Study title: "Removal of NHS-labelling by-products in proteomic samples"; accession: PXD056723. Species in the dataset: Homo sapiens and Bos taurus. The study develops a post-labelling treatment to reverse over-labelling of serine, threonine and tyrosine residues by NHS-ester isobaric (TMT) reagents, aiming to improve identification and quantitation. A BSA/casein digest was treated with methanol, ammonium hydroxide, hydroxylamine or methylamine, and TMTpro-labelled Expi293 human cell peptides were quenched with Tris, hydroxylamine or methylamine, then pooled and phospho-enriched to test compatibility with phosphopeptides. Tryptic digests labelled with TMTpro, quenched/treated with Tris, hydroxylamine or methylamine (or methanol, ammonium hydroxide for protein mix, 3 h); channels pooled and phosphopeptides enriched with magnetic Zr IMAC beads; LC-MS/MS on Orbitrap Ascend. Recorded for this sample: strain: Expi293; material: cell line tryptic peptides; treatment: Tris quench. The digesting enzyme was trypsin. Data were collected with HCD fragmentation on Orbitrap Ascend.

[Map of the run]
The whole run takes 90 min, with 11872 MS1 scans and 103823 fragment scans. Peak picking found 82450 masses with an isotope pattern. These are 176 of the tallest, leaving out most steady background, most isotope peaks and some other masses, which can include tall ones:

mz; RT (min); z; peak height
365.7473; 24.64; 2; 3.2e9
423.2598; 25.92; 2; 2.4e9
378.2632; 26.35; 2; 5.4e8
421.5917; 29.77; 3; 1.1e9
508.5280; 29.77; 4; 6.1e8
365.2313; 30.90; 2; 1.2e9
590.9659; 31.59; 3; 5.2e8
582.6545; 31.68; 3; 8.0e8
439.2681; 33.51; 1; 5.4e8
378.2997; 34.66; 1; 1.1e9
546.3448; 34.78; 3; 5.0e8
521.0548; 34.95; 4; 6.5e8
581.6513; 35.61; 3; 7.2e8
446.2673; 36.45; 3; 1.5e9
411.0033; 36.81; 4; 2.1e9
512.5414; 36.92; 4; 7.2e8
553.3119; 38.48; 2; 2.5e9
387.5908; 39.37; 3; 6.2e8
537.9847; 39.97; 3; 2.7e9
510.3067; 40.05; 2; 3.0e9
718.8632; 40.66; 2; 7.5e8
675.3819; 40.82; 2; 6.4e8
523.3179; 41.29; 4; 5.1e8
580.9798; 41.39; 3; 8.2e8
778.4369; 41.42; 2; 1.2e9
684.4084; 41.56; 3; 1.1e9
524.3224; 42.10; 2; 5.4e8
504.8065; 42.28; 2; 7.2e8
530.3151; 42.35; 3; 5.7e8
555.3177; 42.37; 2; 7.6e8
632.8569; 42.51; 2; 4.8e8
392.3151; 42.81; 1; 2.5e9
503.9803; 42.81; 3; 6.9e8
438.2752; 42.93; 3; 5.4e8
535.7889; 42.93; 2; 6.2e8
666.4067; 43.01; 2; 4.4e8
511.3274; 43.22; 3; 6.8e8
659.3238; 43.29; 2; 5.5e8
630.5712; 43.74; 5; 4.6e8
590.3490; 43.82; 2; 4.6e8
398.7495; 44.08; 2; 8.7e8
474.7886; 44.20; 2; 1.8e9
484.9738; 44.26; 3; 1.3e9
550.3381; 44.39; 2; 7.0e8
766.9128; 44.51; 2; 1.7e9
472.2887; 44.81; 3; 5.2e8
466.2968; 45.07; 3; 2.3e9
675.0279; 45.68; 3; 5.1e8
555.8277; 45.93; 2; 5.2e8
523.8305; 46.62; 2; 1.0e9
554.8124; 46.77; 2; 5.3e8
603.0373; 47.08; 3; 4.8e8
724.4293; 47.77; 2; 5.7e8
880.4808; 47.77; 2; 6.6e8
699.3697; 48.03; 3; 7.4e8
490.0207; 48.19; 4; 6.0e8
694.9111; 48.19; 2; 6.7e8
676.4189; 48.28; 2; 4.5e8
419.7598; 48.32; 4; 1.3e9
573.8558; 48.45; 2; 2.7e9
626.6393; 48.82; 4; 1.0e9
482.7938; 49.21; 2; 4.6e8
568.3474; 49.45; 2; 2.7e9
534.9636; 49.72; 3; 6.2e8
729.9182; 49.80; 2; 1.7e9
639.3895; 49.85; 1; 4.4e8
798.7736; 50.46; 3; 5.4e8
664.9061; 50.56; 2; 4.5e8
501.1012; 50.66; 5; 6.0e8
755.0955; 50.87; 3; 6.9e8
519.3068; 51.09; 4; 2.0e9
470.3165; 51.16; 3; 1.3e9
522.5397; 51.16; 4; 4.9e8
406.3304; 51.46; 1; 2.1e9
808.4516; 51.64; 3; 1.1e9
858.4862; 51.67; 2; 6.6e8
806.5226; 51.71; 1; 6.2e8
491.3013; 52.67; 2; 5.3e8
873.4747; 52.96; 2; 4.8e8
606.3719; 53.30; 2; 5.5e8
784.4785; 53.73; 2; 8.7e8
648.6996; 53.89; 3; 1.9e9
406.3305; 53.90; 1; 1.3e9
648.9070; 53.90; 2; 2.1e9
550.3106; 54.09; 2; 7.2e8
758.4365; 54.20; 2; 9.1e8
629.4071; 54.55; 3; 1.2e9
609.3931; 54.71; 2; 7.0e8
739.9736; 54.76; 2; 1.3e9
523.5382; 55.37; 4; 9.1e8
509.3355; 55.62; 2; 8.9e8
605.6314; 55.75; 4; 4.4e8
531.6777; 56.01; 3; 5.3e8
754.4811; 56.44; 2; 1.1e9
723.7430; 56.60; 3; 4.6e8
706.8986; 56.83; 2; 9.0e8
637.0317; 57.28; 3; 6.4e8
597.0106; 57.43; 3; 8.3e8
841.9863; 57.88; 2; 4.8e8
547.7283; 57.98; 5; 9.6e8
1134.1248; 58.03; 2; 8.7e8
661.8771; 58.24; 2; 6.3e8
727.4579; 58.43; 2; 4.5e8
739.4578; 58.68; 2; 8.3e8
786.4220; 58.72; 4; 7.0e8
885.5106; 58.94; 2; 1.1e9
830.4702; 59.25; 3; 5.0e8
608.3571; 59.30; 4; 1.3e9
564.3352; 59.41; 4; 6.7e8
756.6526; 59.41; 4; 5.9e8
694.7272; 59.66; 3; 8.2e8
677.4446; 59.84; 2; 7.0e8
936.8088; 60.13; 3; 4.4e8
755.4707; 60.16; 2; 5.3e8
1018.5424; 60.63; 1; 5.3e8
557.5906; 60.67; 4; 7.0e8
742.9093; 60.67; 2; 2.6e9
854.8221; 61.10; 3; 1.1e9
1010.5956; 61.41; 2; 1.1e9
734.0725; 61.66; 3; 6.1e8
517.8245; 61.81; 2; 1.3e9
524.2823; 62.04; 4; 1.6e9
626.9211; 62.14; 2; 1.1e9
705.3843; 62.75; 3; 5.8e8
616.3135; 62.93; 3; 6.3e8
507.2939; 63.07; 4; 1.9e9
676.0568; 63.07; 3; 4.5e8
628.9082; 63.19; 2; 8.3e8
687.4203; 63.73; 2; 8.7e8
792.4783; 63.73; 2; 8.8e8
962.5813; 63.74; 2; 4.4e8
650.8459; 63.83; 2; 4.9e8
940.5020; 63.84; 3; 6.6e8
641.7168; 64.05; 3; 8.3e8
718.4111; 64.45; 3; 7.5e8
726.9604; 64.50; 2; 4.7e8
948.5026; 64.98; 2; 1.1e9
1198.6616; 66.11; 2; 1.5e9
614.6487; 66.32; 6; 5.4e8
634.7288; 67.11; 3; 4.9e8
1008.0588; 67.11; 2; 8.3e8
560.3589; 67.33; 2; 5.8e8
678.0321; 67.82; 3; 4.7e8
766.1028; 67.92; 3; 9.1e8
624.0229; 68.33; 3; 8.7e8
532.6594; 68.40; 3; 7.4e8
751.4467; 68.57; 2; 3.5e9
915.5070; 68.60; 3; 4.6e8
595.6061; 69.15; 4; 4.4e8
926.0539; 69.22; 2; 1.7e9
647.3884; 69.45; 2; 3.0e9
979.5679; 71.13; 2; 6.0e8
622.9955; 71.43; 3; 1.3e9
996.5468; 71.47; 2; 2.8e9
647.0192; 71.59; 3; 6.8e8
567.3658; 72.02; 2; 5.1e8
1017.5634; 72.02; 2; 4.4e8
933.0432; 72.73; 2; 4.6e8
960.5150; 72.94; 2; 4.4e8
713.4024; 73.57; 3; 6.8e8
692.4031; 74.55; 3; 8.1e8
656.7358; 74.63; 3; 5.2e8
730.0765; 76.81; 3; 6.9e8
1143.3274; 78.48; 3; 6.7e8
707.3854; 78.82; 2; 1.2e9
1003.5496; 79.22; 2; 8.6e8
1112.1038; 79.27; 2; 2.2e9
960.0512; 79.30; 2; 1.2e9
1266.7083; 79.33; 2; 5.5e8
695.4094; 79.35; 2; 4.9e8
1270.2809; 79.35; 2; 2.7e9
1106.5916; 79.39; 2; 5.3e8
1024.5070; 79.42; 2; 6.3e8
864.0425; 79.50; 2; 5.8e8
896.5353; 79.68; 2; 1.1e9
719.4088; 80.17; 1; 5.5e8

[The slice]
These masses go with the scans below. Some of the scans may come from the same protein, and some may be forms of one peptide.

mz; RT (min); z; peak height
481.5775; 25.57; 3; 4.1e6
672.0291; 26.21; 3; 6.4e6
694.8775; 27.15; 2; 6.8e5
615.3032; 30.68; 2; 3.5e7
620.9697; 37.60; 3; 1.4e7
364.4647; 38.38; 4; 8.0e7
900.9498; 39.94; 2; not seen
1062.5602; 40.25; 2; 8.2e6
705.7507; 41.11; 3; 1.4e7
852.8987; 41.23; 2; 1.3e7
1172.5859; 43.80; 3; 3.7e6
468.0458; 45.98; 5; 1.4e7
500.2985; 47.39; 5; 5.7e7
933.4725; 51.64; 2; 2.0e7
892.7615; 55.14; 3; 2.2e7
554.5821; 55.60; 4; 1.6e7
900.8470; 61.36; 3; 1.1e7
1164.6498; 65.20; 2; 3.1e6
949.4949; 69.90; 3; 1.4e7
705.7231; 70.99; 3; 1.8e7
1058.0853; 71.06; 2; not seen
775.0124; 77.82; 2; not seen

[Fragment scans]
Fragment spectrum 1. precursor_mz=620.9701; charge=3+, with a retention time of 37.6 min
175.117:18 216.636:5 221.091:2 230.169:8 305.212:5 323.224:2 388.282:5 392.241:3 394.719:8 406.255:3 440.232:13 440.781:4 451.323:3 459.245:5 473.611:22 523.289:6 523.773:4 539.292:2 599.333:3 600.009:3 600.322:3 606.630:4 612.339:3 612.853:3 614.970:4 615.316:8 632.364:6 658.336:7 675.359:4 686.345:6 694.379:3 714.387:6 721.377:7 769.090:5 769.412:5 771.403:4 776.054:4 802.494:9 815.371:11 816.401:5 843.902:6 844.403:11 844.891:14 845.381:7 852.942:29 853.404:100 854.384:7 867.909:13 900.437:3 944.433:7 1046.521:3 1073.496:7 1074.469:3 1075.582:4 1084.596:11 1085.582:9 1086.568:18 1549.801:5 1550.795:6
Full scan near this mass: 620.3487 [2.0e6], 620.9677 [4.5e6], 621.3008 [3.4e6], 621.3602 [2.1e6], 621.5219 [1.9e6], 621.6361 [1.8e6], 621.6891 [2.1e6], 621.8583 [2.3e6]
Peak identities: y1 at 175.12; b11(2+) 13C at 844.40; y6(2+) at 394.72; y5-NH3 at 658.34; b6 at 1073.50; b5 at 944.43; b3 at 686.35; b2 at 523.29; b11(2+) at 843.90; y7(2+) at 459.25; y3(2+) at 216.64; whole tag at 305.21; precursor-H2O(3+) at 614.97; y5 at 675.36; y8(2+) at 523.77; y6-NH3 at 771.40; y8 at 1046.52; y7-NH3 at 900.44; b1 at 392.24
First choice: (+304.21)-SMYEEEINETRR
Reliability: 0.99
Also possible: -
Protein: Lamin-B1 (LMNB1, P20700)

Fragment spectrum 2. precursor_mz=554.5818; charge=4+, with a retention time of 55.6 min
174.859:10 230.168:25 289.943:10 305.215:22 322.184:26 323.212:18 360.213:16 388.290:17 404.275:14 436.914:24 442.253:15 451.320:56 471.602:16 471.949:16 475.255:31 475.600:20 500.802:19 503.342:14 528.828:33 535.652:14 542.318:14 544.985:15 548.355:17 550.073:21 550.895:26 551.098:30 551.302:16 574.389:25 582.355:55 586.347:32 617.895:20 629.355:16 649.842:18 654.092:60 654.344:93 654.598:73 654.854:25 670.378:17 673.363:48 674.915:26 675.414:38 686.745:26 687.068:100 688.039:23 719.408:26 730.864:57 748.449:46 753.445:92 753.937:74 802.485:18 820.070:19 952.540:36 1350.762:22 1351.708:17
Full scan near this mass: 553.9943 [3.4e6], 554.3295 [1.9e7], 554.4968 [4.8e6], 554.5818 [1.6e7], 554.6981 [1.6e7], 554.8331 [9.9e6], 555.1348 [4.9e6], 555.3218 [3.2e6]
Peak identities: y1 at 451.32; y2 at 582.36; b8(2+) at 748.45; b7(2+) 13C at 675.41; b7(2+) at 674.92; y3 at 719.41; b3 at 574.39; precursor-NH3(4+) at 550.07; b6(2+) at 617.90; b5 at 802.49; y6(3+) at 471.60; y3(2+) at 360.21; b9(3+) at 544.99; b2 at 503.34; b1 at 404.28
First choice: (+304.21)-VVALDK(+304.21)NFHMK(+304.21) with an M+1 precursor
Reliability: 0.99
Also possible: -
Protein: Zyxin (ZYX, Q15942)

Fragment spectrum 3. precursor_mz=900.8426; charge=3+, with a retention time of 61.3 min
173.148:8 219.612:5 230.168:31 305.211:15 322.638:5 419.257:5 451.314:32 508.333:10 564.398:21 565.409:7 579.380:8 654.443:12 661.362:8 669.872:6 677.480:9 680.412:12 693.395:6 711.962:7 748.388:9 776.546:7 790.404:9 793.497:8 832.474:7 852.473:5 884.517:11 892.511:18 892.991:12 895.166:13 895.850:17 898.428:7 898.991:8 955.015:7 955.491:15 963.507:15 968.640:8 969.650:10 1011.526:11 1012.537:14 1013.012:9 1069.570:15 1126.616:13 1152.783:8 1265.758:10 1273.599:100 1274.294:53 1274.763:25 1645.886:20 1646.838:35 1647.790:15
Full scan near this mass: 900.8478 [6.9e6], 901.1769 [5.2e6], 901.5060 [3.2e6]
Peak identities: y1 at 451.31; y2 at 564.40; whole tag at 305.21; b13(2+) at 1012.54; precursor-NH3(3+) at 895.17; y3 at 677.48; b4 at 748.39; b3 at 661.36; y4 at 776.55; y7(2+) at 711.96; b1 at 419.26
First choice: (+304.21)-NQNSWGTGEDVK(+304.21)VILK(+304.21)
Reliability: 0.90
Also possible: -
Protein: Lamin-B1 (LMNB1, P20700)

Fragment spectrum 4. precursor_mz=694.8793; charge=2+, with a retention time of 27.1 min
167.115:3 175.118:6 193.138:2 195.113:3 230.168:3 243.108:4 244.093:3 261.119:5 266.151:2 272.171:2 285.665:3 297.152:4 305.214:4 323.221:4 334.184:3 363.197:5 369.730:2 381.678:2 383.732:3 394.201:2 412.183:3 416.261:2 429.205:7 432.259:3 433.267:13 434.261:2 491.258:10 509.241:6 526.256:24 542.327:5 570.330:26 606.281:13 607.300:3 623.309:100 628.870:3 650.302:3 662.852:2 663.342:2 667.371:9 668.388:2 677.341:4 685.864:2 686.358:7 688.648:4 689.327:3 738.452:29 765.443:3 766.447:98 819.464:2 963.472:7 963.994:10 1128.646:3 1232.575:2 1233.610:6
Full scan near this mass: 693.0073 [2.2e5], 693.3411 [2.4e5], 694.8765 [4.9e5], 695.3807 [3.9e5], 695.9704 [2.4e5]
Peak identities: y6 at 623.31; b4 at 766.45; a4 at 738.45; b2 at 570.33; y5 at 526.26; b1 at 433.27; y6-NH3 at 606.28; internal-PPPAQ at 491.26; b3 at 667.37; precursor-NH3(2+) at 686.36; y4 at 429.21; y5-NH3 at 509.24; internal-PPPA at 363.20; y2 at 261.12; a2 at 542.33; internal-PAQ at 297.15; whole tag at 305.21; y2-H2O at 243.11; y4-NH3 at 412.18; b8 at 1128.65; internal-PP at 195.11; y2-NH3 at 244.09; b5(2+) at 432.26; internal-PP-CO at 167.12; internal-HPV at 334.18; precursor-H2O(2+) at 685.86
First choice: (+304.21)-QHPVPPPAQN
Reliability: 0.99
Also possible: -
Protein: Zyxin (ZYX, Q15942)

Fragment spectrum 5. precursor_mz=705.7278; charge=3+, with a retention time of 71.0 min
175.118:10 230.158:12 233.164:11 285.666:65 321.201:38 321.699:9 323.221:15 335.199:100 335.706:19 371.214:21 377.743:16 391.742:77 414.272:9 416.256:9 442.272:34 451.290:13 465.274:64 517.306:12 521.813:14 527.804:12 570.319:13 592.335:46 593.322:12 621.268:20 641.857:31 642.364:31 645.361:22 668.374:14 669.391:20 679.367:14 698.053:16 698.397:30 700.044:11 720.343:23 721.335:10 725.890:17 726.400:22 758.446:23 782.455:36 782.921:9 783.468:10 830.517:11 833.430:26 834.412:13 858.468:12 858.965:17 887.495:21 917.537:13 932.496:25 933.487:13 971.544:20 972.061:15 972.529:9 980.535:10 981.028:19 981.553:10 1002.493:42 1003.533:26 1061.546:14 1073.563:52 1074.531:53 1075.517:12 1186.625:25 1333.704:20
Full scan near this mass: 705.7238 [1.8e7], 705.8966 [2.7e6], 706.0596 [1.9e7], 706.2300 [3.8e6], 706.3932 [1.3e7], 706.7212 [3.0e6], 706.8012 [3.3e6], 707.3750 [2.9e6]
Peak identities: b3(2+) at 335.20; b4(2+) at 391.74; b2(2+) at 285.67; b5(2+) at 465.27; y10 at 1073.56; y9 at 1002.49; b1 at 442.27; y11 at 1186.63; y7 at 758.45; y6 at 645.36; y7-NH3(2+) at 371.21; y8 at 887.50; y12 at 1333.70; b3 at 669.39; b9(2+) at 679.37; b6(2+) at 521.81; b2 at 570.32; y5 at 517.31; precursor-NH3(3+) at 700.04; y1 at 175.12; y4 at 416.26; a1 at 414.27
First choice: (+304.21)-HQVLFIADEIQTGLAR
Reliability: 0.99
Also possible: -
Protein: Ornithine aminotransferase, mitochondrial (OAT, P04181)

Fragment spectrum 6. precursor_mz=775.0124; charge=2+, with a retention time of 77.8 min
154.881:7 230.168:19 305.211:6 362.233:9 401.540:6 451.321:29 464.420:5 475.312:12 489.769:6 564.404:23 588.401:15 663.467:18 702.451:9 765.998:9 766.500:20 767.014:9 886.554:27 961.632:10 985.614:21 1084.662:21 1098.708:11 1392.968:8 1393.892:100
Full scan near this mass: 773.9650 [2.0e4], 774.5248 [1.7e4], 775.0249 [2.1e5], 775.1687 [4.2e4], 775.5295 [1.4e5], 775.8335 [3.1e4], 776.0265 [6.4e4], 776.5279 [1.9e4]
Peak identities: y1 at 451.32; b6 at 886.55; y2 at 564.40; b7 at 985.61; precursor-NH3(2+) at 766.50; y3 at 663.47; b3 at 588.40; b2 at 475.31; b8 at 1098.71; y6 at 961.63; b4 at 702.45; precursor-H2O(2+) at 766.00; b1 at 362.23; whole tag at 305.21
First choice: (+304.21)-GLLNAIVIK(+304.21)
Reliability: 0.99
Also possible: -
Protein: Ornithine aminotransferase, mitochondrial (OAT, P04181)

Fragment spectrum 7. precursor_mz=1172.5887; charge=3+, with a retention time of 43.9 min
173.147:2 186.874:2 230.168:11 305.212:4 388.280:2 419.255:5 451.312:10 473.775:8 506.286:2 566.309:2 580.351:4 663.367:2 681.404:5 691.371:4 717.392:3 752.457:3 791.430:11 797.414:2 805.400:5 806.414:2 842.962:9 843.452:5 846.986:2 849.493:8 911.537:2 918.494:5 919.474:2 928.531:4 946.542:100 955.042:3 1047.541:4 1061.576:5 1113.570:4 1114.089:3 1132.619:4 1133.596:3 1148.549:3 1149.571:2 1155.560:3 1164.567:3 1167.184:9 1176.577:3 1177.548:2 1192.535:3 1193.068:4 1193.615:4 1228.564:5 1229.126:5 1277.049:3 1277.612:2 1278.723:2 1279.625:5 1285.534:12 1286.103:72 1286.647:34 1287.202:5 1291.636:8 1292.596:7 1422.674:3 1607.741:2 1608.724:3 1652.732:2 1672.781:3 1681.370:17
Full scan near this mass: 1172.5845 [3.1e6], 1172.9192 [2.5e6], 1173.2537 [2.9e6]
Peak identities: y6 at 946.54; y1 at 451.31; y6(2+) at 473.78; y5 at 849.49; y3 at 681.40; b1 at 419.26; b6 at 918.49; b5 at 805.40; y7 at 1061.58; y2 at 580.35; b7 at 1047.54; y8 at 1132.62; b4 at 691.37; whole tag at 305.21; y6-H2O at 928.53; b8 at 1176.58; y12(2+) at 955.04; b10 at 1422.67; y4 at 752.46; b12 at 1607.74; y10(2+) at 846.99; b2 at 506.29; a4 at 663.37
First choice: (+304.21)-NSGQNLEEDMGQSEQK(+304.21)ADPPATEK(+304.21)
Reliability: 0.99
Also possible: -
Protein: GrpE protein homolog 1, mitochondrial (GRPEL1, Q9HAV7)

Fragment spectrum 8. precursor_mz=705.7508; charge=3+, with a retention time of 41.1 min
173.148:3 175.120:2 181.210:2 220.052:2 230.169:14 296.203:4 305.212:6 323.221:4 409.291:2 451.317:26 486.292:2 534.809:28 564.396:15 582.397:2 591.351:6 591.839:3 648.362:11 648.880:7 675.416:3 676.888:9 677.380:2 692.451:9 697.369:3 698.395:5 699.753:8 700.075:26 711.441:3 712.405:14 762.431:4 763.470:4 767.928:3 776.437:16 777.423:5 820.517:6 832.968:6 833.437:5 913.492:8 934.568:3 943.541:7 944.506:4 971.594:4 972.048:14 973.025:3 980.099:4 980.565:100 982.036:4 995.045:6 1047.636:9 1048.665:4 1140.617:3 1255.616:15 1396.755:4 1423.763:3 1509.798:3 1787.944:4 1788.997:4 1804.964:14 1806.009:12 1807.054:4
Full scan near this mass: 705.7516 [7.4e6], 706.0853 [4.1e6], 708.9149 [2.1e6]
Peak identities: b4(2+) at 534.81; precursor-NH3(3+) at 700.08; y1 at 451.32; b9(2+) at 776.44; y2 at 564.40; b8(2+) at 712.41; b6(2+) at 648.36; y7 at 1047.64; y3 at 692.45; b7(2+) at 676.89; precursor-H2O(3+) at 699.75; y5 at 820.52; b5(2+) at 591.35; whole tag at 305.21; b10(2+) at 832.97; y6 at 934.57; b9-NH3(2+) at 767.93
First choice: (+304.21)-K(+304.21)ESDLNGAQIK(+304.21)
Reliability: 0.99
Also possible: -
Protein: Lamin-B1 (LMNB1, P20700)

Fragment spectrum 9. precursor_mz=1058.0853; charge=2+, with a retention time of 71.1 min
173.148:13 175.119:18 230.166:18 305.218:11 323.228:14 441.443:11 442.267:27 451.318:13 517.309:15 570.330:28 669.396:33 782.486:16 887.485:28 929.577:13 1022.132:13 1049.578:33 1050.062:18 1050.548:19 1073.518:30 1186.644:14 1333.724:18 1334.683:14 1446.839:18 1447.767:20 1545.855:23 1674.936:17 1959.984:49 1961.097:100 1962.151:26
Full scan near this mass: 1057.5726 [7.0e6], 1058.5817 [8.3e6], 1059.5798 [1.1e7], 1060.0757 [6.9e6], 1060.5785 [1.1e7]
The same neutral mass as scan 5, at another charge and at about the same time. Shared peaks include that scan's b1, b2, b3, y1, y5, y8, y11 and y12.
Peak identities: b3 at 669.40; precursor-NH3(2+) at 1049.58; b2 at 570.33; y8 at 887.49; b1 at 442.27; y14 at 1545.86; y1 at 175.12; y12 at 1333.72; b4 at 782.49; y5 at 517.31; y11 at 1186.64
First choice: (+304.21)-HQVLFIADEIQTGLAR
Reliability: 0.99
Also possible: -
Protein: Ornithine aminotransferase, mitochondrial (OAT, P04181)

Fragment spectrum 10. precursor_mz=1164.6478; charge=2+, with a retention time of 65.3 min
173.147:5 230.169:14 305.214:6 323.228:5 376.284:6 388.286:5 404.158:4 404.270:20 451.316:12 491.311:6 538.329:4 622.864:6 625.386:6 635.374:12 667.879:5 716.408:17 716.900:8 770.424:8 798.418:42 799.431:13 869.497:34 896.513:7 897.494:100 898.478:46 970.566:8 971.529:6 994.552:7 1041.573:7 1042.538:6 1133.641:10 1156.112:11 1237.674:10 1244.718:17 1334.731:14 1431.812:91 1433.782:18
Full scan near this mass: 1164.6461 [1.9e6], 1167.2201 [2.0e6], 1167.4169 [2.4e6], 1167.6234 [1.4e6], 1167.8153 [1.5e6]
Peak identities: b6 at 897.49; y11 at 1431.81; b5 at 798.42; y5 at 869.50; y11(2+) at 716.41; y10 at 1334.73; b4 at 635.37; y1 at 451.32; y6 at 970.57; b7 at 994.55; y7 at 1041.57; a1 at 376.28; y3 at 625.39; whole tag at 305.21; b2 at 491.31; y10(2+) at 667.88
First choice: (+304.21)-VSSGYVPPPVATPFSSK(+304.21)
Reliability: 0.99
Also possible: -
Protein: Zyxin (ZYX, Q15942)

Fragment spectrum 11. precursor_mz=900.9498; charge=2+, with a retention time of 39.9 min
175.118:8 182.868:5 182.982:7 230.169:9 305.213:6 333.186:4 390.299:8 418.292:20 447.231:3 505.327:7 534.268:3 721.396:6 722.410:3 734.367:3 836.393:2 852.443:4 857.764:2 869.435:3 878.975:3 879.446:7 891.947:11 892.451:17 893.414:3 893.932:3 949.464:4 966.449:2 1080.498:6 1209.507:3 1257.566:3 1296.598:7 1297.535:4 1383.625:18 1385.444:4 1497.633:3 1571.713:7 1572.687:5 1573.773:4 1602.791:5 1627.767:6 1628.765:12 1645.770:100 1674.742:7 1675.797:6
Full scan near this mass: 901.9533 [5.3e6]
Peak identities: b1 at 418.29; y13 at 1383.63; precursor-NH3(2+) at 892.45; precursor-H2O(2+) at 891.95; a1 at 390.30; y1 at 175.12; y12 at 1296.60; b2 at 505.33; y10 at 1080.50; whole tag at 305.21; b4 at 721.40; b5 at 852.44; y9 at 949.46; y3 at 333.19; y7 at 734.37; y4 at 447.23
First choice: (+304.21)-LSSEMNTSTVNSAR
Reliability: 0.99
Also possible: -
Protein: Lamin-B1 (LMNB1, P20700)

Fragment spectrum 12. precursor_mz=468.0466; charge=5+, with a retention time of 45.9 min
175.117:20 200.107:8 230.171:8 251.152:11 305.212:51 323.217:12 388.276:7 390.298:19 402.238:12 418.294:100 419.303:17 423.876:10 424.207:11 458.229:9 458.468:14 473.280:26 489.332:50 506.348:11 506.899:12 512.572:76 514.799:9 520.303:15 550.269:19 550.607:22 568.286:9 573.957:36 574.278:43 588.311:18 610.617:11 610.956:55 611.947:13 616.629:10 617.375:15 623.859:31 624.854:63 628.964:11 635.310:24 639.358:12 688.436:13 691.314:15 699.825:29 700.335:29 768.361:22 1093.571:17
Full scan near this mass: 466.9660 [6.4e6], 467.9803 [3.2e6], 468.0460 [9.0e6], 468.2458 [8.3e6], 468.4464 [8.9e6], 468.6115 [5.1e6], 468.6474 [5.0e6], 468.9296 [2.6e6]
Peak identities: b1 at 418.29; y12(3+) at 512.57; whole tag at 305.21; b2 at 489.33; y14(3+) at 573.96; y11(2+) at 699.83; y4 at 473.28; y10(2+) at 635.31; y12(2+) at 768.36; y13(3+) 13C at 550.61; y1 at 175.12; a1 at 390.30; y13(3+) at 550.27; y5 at 588.31; y11-NH3(2+) at 691.31; b4 at 688.44; y3 at 402.24; y10(3+) 13C at 424.21; y10(3+) at 423.88; y15(3+) at 616.63
First choice: (+304.21)-LAQALHEMREQHDAQVR
Reliability: 0.99
Also possible: -
Protein: Lamin-B1 (LMNB1, P20700)

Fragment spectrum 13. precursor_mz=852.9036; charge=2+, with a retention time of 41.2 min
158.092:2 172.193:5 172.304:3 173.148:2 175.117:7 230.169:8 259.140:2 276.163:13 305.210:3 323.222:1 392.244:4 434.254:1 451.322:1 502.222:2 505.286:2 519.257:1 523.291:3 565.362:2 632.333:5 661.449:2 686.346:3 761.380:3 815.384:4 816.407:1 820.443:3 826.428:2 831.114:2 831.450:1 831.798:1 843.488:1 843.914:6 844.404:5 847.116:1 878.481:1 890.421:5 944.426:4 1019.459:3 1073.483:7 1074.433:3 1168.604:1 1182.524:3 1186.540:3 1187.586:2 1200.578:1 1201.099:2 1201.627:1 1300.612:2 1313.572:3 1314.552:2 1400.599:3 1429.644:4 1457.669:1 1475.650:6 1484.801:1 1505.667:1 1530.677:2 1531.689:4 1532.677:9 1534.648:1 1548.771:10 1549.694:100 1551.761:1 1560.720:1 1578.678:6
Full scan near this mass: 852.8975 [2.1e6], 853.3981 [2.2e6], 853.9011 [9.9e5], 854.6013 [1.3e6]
Against scan 1, this peptide measures about 156.10 Da lighter. Recurring here: that scan's b1, b2, b3, b5, b6 and y1. Moved by the same mass: scan 1's y5 to 519.26 (y4 here), y8 to 890.42 (y7 here).
Peak identities: y2 at 276.16; y1 at 175.12; b6 at 1073.48; precursor-H2O(2+) at 843.91; precursor-NH3(2+) at 844.40; y7 at 890.42; y5 at 632.33; b9 at 1429.64; b1 at 392.24; b4 at 815.38; b5 at 944.43; y10 at 1313.57; b7 at 1186.54; y6 at 761.38; y9 at 1182.52; b3 at 686.35; b2 at 523.29; y8 at 1019.46; y4-NH3 at 502.22; b10 at 1530.68; y1-NH3 at 158.09; y2-NH3 at 259.14; b8 at 1300.61; b2-H2O at 505.29; y4 at 519.26
First choice: (+304.21)-SMYEEEINETR
Reliability: 0.99
Also possible: -
Protein: Lamin-B1 (LMNB1, P20700)

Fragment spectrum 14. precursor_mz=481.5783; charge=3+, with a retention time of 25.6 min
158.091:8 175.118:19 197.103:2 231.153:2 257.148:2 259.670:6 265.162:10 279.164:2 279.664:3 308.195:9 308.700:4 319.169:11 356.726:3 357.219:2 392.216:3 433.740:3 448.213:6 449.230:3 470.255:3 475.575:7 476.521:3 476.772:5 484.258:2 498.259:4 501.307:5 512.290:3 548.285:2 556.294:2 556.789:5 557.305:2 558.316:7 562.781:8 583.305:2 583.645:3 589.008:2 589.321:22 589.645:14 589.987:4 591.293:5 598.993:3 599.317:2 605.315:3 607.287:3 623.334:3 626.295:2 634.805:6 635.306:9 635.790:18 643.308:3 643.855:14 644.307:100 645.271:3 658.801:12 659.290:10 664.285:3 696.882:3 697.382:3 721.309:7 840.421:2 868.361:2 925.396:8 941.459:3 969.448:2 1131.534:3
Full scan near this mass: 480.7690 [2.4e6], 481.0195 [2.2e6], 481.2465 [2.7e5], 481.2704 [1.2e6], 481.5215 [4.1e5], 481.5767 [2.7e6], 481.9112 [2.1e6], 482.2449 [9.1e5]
Peak identities: y1 at 175.12; y3 at 319.17; b10(2+) 13C at 635.31; b8(2+) at 562.78; y1-NH3 at 158.09; y9 at 925.40; precursor-H2O(3+) at 475.58; y7 at 721.31; y4 at 448.21; b10(2+) at 634.81; b2(2+) at 259.67; b2-NH3 at 501.31; b9(2+) at 591.29; b7(2+) at 498.26; y6 at 664.29; b6(2+) at 433.74; b3-NH3(2+) at 279.66; b10-NH3(2+) at 626.30
First choice: (+304.21)-GRGFGSEEGSR
Reliability: 0.99
Also possible: -
Protein: RNA-binding protein 8A (RBM8A, Q9Y5S9)

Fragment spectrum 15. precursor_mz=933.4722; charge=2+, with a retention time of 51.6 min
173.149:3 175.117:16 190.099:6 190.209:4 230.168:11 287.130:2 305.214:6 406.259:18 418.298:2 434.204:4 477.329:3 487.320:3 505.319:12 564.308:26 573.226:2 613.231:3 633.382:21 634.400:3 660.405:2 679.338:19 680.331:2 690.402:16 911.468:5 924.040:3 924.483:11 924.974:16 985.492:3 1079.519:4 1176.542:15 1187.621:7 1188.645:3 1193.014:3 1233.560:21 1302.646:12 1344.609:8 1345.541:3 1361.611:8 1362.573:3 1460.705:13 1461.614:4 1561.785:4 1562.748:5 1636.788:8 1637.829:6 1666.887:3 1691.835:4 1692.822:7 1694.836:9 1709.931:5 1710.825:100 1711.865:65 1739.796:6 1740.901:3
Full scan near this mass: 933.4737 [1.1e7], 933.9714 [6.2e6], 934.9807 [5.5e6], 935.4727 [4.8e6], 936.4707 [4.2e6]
Peak identities: y4 at 564.31; y11 at 1233.56; b3 at 633.38; y5 at 679.34; b1 at 406.26; precursor-NH3(2+) at 924.97; y1 at 175.12; b4 at 690.40; y10 at 1176.54; y13 at 1460.71; b2 at 505.32; b10 at 1302.65; precursor-H2O(2+) at 924.48; y12-NH3 at 1344.61; y12 at 1361.61; b9 at 1187.62; whole tag at 305.21; y3-NH3 at 434.20; b13 at 1691.84; a2 at 477.33; b2-H2O at 487.32; y2-NH3 at 287.13
First choice: (+304.21)-TVQGPPTSDDIFER
Reliability: 0.99
Also possible: -
Protein: Ornithine aminotransferase, mitochondrial (OAT, P04181)

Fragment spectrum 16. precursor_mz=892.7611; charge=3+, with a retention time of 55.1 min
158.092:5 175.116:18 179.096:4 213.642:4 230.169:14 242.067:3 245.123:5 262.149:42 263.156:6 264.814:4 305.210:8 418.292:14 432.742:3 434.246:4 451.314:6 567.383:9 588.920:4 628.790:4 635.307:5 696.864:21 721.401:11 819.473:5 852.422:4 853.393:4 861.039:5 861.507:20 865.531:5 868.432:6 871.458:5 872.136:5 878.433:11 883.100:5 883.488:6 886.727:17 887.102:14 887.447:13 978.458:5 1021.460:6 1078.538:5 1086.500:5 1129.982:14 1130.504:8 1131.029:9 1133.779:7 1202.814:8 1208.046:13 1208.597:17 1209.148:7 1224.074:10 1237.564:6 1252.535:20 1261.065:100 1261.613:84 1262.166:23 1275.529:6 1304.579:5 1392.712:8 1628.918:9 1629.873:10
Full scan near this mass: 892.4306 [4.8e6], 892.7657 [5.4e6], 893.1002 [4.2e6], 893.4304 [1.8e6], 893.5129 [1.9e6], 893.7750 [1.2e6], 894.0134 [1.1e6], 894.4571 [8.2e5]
Peak identities: y2 at 262.15; y1 at 175.12; b1 at 418.29; b4 at 721.40; whole tag at 305.21; y5 at 635.31; y2-NH3 at 245.12; y11-NH3 at 1304.58; y1-NH3 at 158.09; b5 at 852.42
First choice: (+304.21)-LSSEMNTSTVNSAREELMESR with an M+1 precursor
Reliability: 0.55
Also possible: (+304.21)-LSSEMN(+0.98)TSTVNSAREELMESR, 0.15
The extra dalton could be deamidation or an isotope peak.
Protein: Lamin-B1 (LMNB1, P20700), if the peptide is right

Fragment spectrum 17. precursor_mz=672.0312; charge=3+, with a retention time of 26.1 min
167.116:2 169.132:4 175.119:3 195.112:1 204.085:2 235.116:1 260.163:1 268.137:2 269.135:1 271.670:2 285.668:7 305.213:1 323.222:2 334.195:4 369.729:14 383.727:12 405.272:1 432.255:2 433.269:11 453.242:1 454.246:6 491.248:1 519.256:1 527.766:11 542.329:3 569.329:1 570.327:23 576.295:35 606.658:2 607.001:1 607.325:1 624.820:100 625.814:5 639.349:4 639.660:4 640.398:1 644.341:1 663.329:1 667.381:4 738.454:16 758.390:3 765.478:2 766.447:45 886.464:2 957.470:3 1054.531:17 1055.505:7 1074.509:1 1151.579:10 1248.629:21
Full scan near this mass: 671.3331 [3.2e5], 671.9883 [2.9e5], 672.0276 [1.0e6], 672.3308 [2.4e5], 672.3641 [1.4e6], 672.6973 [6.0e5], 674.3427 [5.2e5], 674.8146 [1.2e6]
Relative to scan 4, this peptide measures about 625.33 Da heavier. The peaks in common include scan 4's b1, b2, b3, b4 and b5(2+). Shifted by that mass: that scan's y4 to 1054.53 (y9 here), y5 to 1151.58 (y10 here), y6 to 1248.63 (y11 here).
Peak identities: y11(2+) at 624.82; b4 at 766.45; y10(2+) at 576.30; b2 at 570.33; y11 at 1248.63; y9 at 1054.53; a4 at 738.45; b4(2+) at 383.73; b1 at 433.27; y9(2+) at 527.77; y10 at 1151.58; b2(2+) at 285.67; b3 at 667.38; b3(2+) at 334.20; y8 at 957.47; a2 at 542.33; y6 at 758.39; y1 at 175.12; internal-PP-CO at 167.12; b5(2+) at 432.26; whole tag at 305.21; y5 at 644.34; y9-NH3(2+) at 519.26; a1 at 405.27; internal-PP at 195.11; internal-HP at 235.12
First choice: (+304.21)-QHPVPPPAQNQNQVR
Reliability: 0.99
Also possible: -
Protein: Zyxin (ZYX, Q15942)

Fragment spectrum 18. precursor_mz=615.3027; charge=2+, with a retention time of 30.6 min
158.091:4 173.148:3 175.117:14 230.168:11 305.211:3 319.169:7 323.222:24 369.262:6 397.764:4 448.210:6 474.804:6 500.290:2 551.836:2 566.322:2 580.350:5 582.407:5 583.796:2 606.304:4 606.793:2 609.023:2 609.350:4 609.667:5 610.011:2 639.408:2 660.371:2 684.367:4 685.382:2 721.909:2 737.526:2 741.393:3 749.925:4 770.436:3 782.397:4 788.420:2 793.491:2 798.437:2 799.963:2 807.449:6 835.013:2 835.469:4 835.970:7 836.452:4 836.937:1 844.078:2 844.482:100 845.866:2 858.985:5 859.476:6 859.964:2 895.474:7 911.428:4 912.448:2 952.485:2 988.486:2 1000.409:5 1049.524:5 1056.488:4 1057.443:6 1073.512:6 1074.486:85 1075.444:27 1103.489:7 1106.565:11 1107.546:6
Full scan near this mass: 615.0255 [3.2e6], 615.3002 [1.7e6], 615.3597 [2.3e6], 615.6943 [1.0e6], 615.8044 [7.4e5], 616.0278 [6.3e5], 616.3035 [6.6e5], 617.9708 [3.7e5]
Relative to scan 14, the neutral mass is about 213.12 Da lighter. Shared peaks include that scan's y1, y3 and y4.
Peak identities: y1 at 175.12; y3 at 319.17; y4 at 448.21; y1-NH3 at 158.09; b5 at 782.40; b6 at 911.43; precursor-H2O(2+) at 606.30; whole tag at 305.21; precursor-NH3(2+) at 606.79; b3 at 566.32
First choice: (+304.21)-GFGSEEGSR
Reliability: 0.90
Also possible: -
Protein: RNA-binding protein 8A (RBM8A, Q9Y5S9)
Apparently also in the isolation window: (+304.21)-K(+304.21)GPGPGGPGGAGVAR, 3+, precursor 615.03. Ions: y8 at 684.37; y9 at 741.39; y12 at 952.49; y14 at 1106.57

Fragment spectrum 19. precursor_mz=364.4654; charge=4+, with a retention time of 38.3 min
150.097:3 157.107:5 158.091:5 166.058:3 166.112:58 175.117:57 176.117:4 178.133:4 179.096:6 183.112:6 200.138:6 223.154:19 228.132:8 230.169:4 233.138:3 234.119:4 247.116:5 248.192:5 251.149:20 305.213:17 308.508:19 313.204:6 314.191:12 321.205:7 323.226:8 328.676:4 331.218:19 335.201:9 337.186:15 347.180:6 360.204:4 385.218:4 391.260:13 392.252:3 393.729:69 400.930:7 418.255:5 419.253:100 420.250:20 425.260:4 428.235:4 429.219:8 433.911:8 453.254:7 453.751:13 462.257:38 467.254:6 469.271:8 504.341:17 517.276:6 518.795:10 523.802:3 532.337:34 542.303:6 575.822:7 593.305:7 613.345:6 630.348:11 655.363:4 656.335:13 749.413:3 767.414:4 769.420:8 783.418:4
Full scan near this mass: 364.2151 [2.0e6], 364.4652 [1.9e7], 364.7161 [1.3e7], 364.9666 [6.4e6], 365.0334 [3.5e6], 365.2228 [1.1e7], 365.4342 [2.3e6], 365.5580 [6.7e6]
Peak identities: b1 at 419.25; y6(2+) at 393.73; y2(2+) at 166.11; y1 at 175.12; y7(2+) at 462.26; b2 at 532.34; internal-IH at 251.15; internal-IH-CO at 223.15; y7(3+) at 308.51; y2 at 331.22; whole tag at 305.21; a2 at 504.34; y5(2+) at 337.19; a1 at 391.26; y5-NH3 at 656.34; y2-NH3 at 314.19; y8(2+) at 518.80; b3(2+) at 335.20; internal-LN at 228.13; y6-NH3 at 769.42; y3-NH3 at 429.22; y7-H2O(2+) at 453.25; y4-NH3 at 542.30; internal-LN-CO at 200.14; y2-H2O at 313.20; y1-NH3 at 158.09; y1-H2O at 157.11; y3-H2O at 428.24; precursor-NH3(4+) at 360.20; y5-NH3(2+) at 328.68; y6-NH3(2+) at 385.22; y5-H2O at 655.36
First choice: (+304.21)-NIHLNLDRR
Reliability: 0.99
Also possible: -
Protein: RNA-binding protein 8A (RBM8A, Q9Y5S9)

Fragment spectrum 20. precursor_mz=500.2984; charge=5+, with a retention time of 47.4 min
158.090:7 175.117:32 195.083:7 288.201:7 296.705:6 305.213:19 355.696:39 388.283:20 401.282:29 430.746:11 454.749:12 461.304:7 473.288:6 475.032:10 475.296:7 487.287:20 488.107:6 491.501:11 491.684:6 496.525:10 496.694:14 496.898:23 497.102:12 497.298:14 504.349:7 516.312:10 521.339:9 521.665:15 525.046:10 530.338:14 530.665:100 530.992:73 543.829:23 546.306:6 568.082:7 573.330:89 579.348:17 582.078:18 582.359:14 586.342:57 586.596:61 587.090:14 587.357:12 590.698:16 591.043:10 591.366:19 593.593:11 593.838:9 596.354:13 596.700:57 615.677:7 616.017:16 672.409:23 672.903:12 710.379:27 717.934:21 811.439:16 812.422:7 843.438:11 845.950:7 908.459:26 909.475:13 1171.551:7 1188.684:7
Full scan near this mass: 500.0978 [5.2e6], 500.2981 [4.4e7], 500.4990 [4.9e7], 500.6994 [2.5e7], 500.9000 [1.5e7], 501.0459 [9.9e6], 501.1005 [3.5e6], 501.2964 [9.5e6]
Peak identities: b9(3+) at 530.67; y5 at 573.33; b11(3+) at 596.70; y6(2+) at 355.70; y1 at 175.12; y3 at 401.28; y6 at 710.38; precursor-NH3(5+) at 496.90; b7(2+) at 543.83; b6(2+) at 487.29; whole tag at 305.21; b8(2+) at 579.35; y7 at 811.44; precursor-H2O(5+) at 496.69; y8(2+) at 454.75; precursor-NH3(5+) 13C at 497.10; b5(2+) at 430.75; y4 at 516.31; y1-NH3 at 158.09; y2 at 288.20
First choice: (+304.21)-LRDNGLLAK(+304.21)PTHGDIIR
Reliability: 0.99
Also possible: -
Protein: Ornithine aminotransferase, mitochondrial (OAT, P04181)

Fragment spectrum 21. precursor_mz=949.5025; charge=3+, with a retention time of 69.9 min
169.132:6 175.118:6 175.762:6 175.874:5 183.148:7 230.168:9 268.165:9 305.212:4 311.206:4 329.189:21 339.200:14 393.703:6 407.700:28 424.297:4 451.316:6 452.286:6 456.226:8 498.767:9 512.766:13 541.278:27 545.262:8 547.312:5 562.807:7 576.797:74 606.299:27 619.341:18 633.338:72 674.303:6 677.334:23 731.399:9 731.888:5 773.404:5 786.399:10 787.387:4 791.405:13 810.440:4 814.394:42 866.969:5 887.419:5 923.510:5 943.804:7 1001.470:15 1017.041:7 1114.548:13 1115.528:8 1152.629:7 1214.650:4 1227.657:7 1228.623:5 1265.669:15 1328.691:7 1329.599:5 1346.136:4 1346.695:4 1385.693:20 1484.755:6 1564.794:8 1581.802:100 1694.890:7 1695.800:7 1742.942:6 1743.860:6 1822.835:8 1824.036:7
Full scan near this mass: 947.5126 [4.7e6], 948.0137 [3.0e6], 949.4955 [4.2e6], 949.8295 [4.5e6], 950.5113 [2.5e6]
Peak identities: y15 at 1581.80; b9(2+) at 576.80; b10(2+) at 633.34; b5 at 814.39; b5(2+) at 407.70; b3 at 606.30; b8(2+) at 541.28; b4 at 677.33; y3 at 329.19; y13 at 1385.69; y9 at 1001.47; b10 at 1265.67; internal-PLGA at 339.20; y15(2+) at 791.41; y10 at 1114.55; b7(2+) at 512.77; a5 at 786.40; internal-PLG at 268.17; b12(2+) at 731.40; y5 at 545.26; b6(2+) at 456.23; y15-NH3 at 1564.79; y16 at 1694.89; y20(2+) at 1017.04; y14 at 1484.76; y6 at 674.30; y1 at 175.12; b15(2+) at 866.97; b16(2+) at 923.51; y8 at 887.42; whole tag at 305.21; b14(2+) at 810.44
First choice: (+304.21)-EGDAHPLGALPVGTLINNVESEPGR
Reliability: 0.90
Also possible: -
Protein: Large ribosomal subunit protein uL2m (MRPL2, Q5T653)

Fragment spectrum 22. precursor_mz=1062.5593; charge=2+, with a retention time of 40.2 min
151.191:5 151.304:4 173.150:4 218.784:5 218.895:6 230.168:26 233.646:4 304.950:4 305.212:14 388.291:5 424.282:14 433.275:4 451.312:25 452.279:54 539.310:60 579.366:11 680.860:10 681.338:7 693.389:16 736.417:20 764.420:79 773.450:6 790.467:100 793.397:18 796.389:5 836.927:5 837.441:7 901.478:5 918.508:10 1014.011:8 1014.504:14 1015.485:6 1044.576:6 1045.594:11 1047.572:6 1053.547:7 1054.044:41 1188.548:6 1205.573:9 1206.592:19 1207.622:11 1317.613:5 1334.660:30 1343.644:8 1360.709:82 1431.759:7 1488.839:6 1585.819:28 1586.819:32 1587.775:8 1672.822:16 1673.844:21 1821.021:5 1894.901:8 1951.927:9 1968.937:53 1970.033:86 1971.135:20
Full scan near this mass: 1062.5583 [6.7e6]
Peak identities: y4 at 790.47; y11 at 1360.71; b5 at 764.42; b2 at 539.31; b1 at 452.28; precursor-NH3(2+) at 1054.04; y14 13C at 1586.82; b12 at 1334.66; y14 at 1585.82; y1 at 451.31; b15 at 1673.84; b11 at 1206.59; b4 at 693.39; a1 at 424.28; whole tag at 305.21; b7 at 918.51; y11(2+) at 680.86; y12 at 1431.76; precursor-H2O(2+) at 1053.55; y7-H2O at 1044.58; y4-NH3 at 773.45; y15(2+) at 836.93
First choice: (+304.21)-FSPGAPGGSGSQPNQK(+304.21)
Reliability: 0.99
Also possible: -
Protein: Zyxin (ZYX, Q15942)

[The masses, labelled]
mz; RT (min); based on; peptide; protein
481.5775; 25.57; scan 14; (+304.21)-GRGFGSEEGSR; RBM8A
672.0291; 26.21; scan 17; (+304.21)-QHPVPPPAQNQNQVR; ZYX
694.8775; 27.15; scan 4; (+304.21)-QHPVPPPAQN; ZYX
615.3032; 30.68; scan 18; (+304.21)-GFGSEEGSR; RBM8A
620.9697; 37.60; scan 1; (+304.21)-SMYEEEINETRR; LMNB1
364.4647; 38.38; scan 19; (+304.21)-NIHLNLDRR; RBM8A
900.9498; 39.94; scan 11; (+304.21)-LSSEMNTSTVNSAR; LMNB1
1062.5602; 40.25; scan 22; (+304.21)-FSPGAPGGSGSQPNQK(+304.21); ZYX
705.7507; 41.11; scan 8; (+304.21)-K(+304.21)ESDLNGAQIK(+304.21); LMNB1
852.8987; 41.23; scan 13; (+304.21)-SMYEEEINETR; LMNB1
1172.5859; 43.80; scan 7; (+304.21)-NSGQNLEEDMGQSEQK(+304.21)ADPPATEK(+304.21); GRPEL1
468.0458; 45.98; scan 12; (+304.21)-LAQALHEMREQHDAQVR; LMNB1
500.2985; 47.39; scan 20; (+304.21)-LRDNGLLAK(+304.21)PTHGDIIR; OAT
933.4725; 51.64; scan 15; (+304.21)-TVQGPPTSDDIFER; OAT
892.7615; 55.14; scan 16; (+304.21)-LSSEMNTSTVNSAREELMESR with an M+1 precursor (uncertain); LMNB1, if the peptide is right
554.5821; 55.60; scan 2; (+304.21)-VVALDK(+304.21)NFHMK(+304.21) with an M+1 precursor; ZYX
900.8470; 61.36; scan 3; (+304.21)-NQNSWGTGEDVK(+304.21)VILK(+304.21); LMNB1
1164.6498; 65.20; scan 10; (+304.21)-VSSGYVPPPVATPFSSK(+304.21); ZYX
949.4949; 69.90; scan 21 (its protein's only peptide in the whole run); (+304.21)-EGDAHPLGALPVGTLINNVESEPGR; MRPL2 (rests on one peptide)
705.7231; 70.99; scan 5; (+304.21)-HQVLFIADEIQTGLAR; OAT
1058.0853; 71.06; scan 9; (+304.21)-HQVLFIADEIQTGLAR; OAT
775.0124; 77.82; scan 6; (+304.21)-GLLNAIVIK(+304.21); OAT

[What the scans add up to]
- Scans 1, 3, 8, 11, 12 and 13: 6 peptides of Lamin-B1 (LMNB1, P20700). These scans cover residues 124-134, 210-221, 242-258, 277-290 and 517-532 of its 586 residues. Scan 16 may belong here too.
- Scans 2, 4, 10, 17 and 22: 5 peptides of Zyxin (ZYX, Q15942). These scans cover residues 168-184, 280-295, 329-343 and 523-533 of its 572 residues.
- Scans 5, 6, 9, 15 and 20: 4 peptides of Ornithine aminotransferase, mitochondrial (OAT, P04181). These scans cover residues 33-46, 256-271, 375-383 and 397-413 of its 439 residues.
- Scans 14, 18 and 19: 3 peptides of RNA-binding protein 8A (RBM8A, Q9Y5S9). These scans cover residues 37-47 and 101-109 of its 174 residues.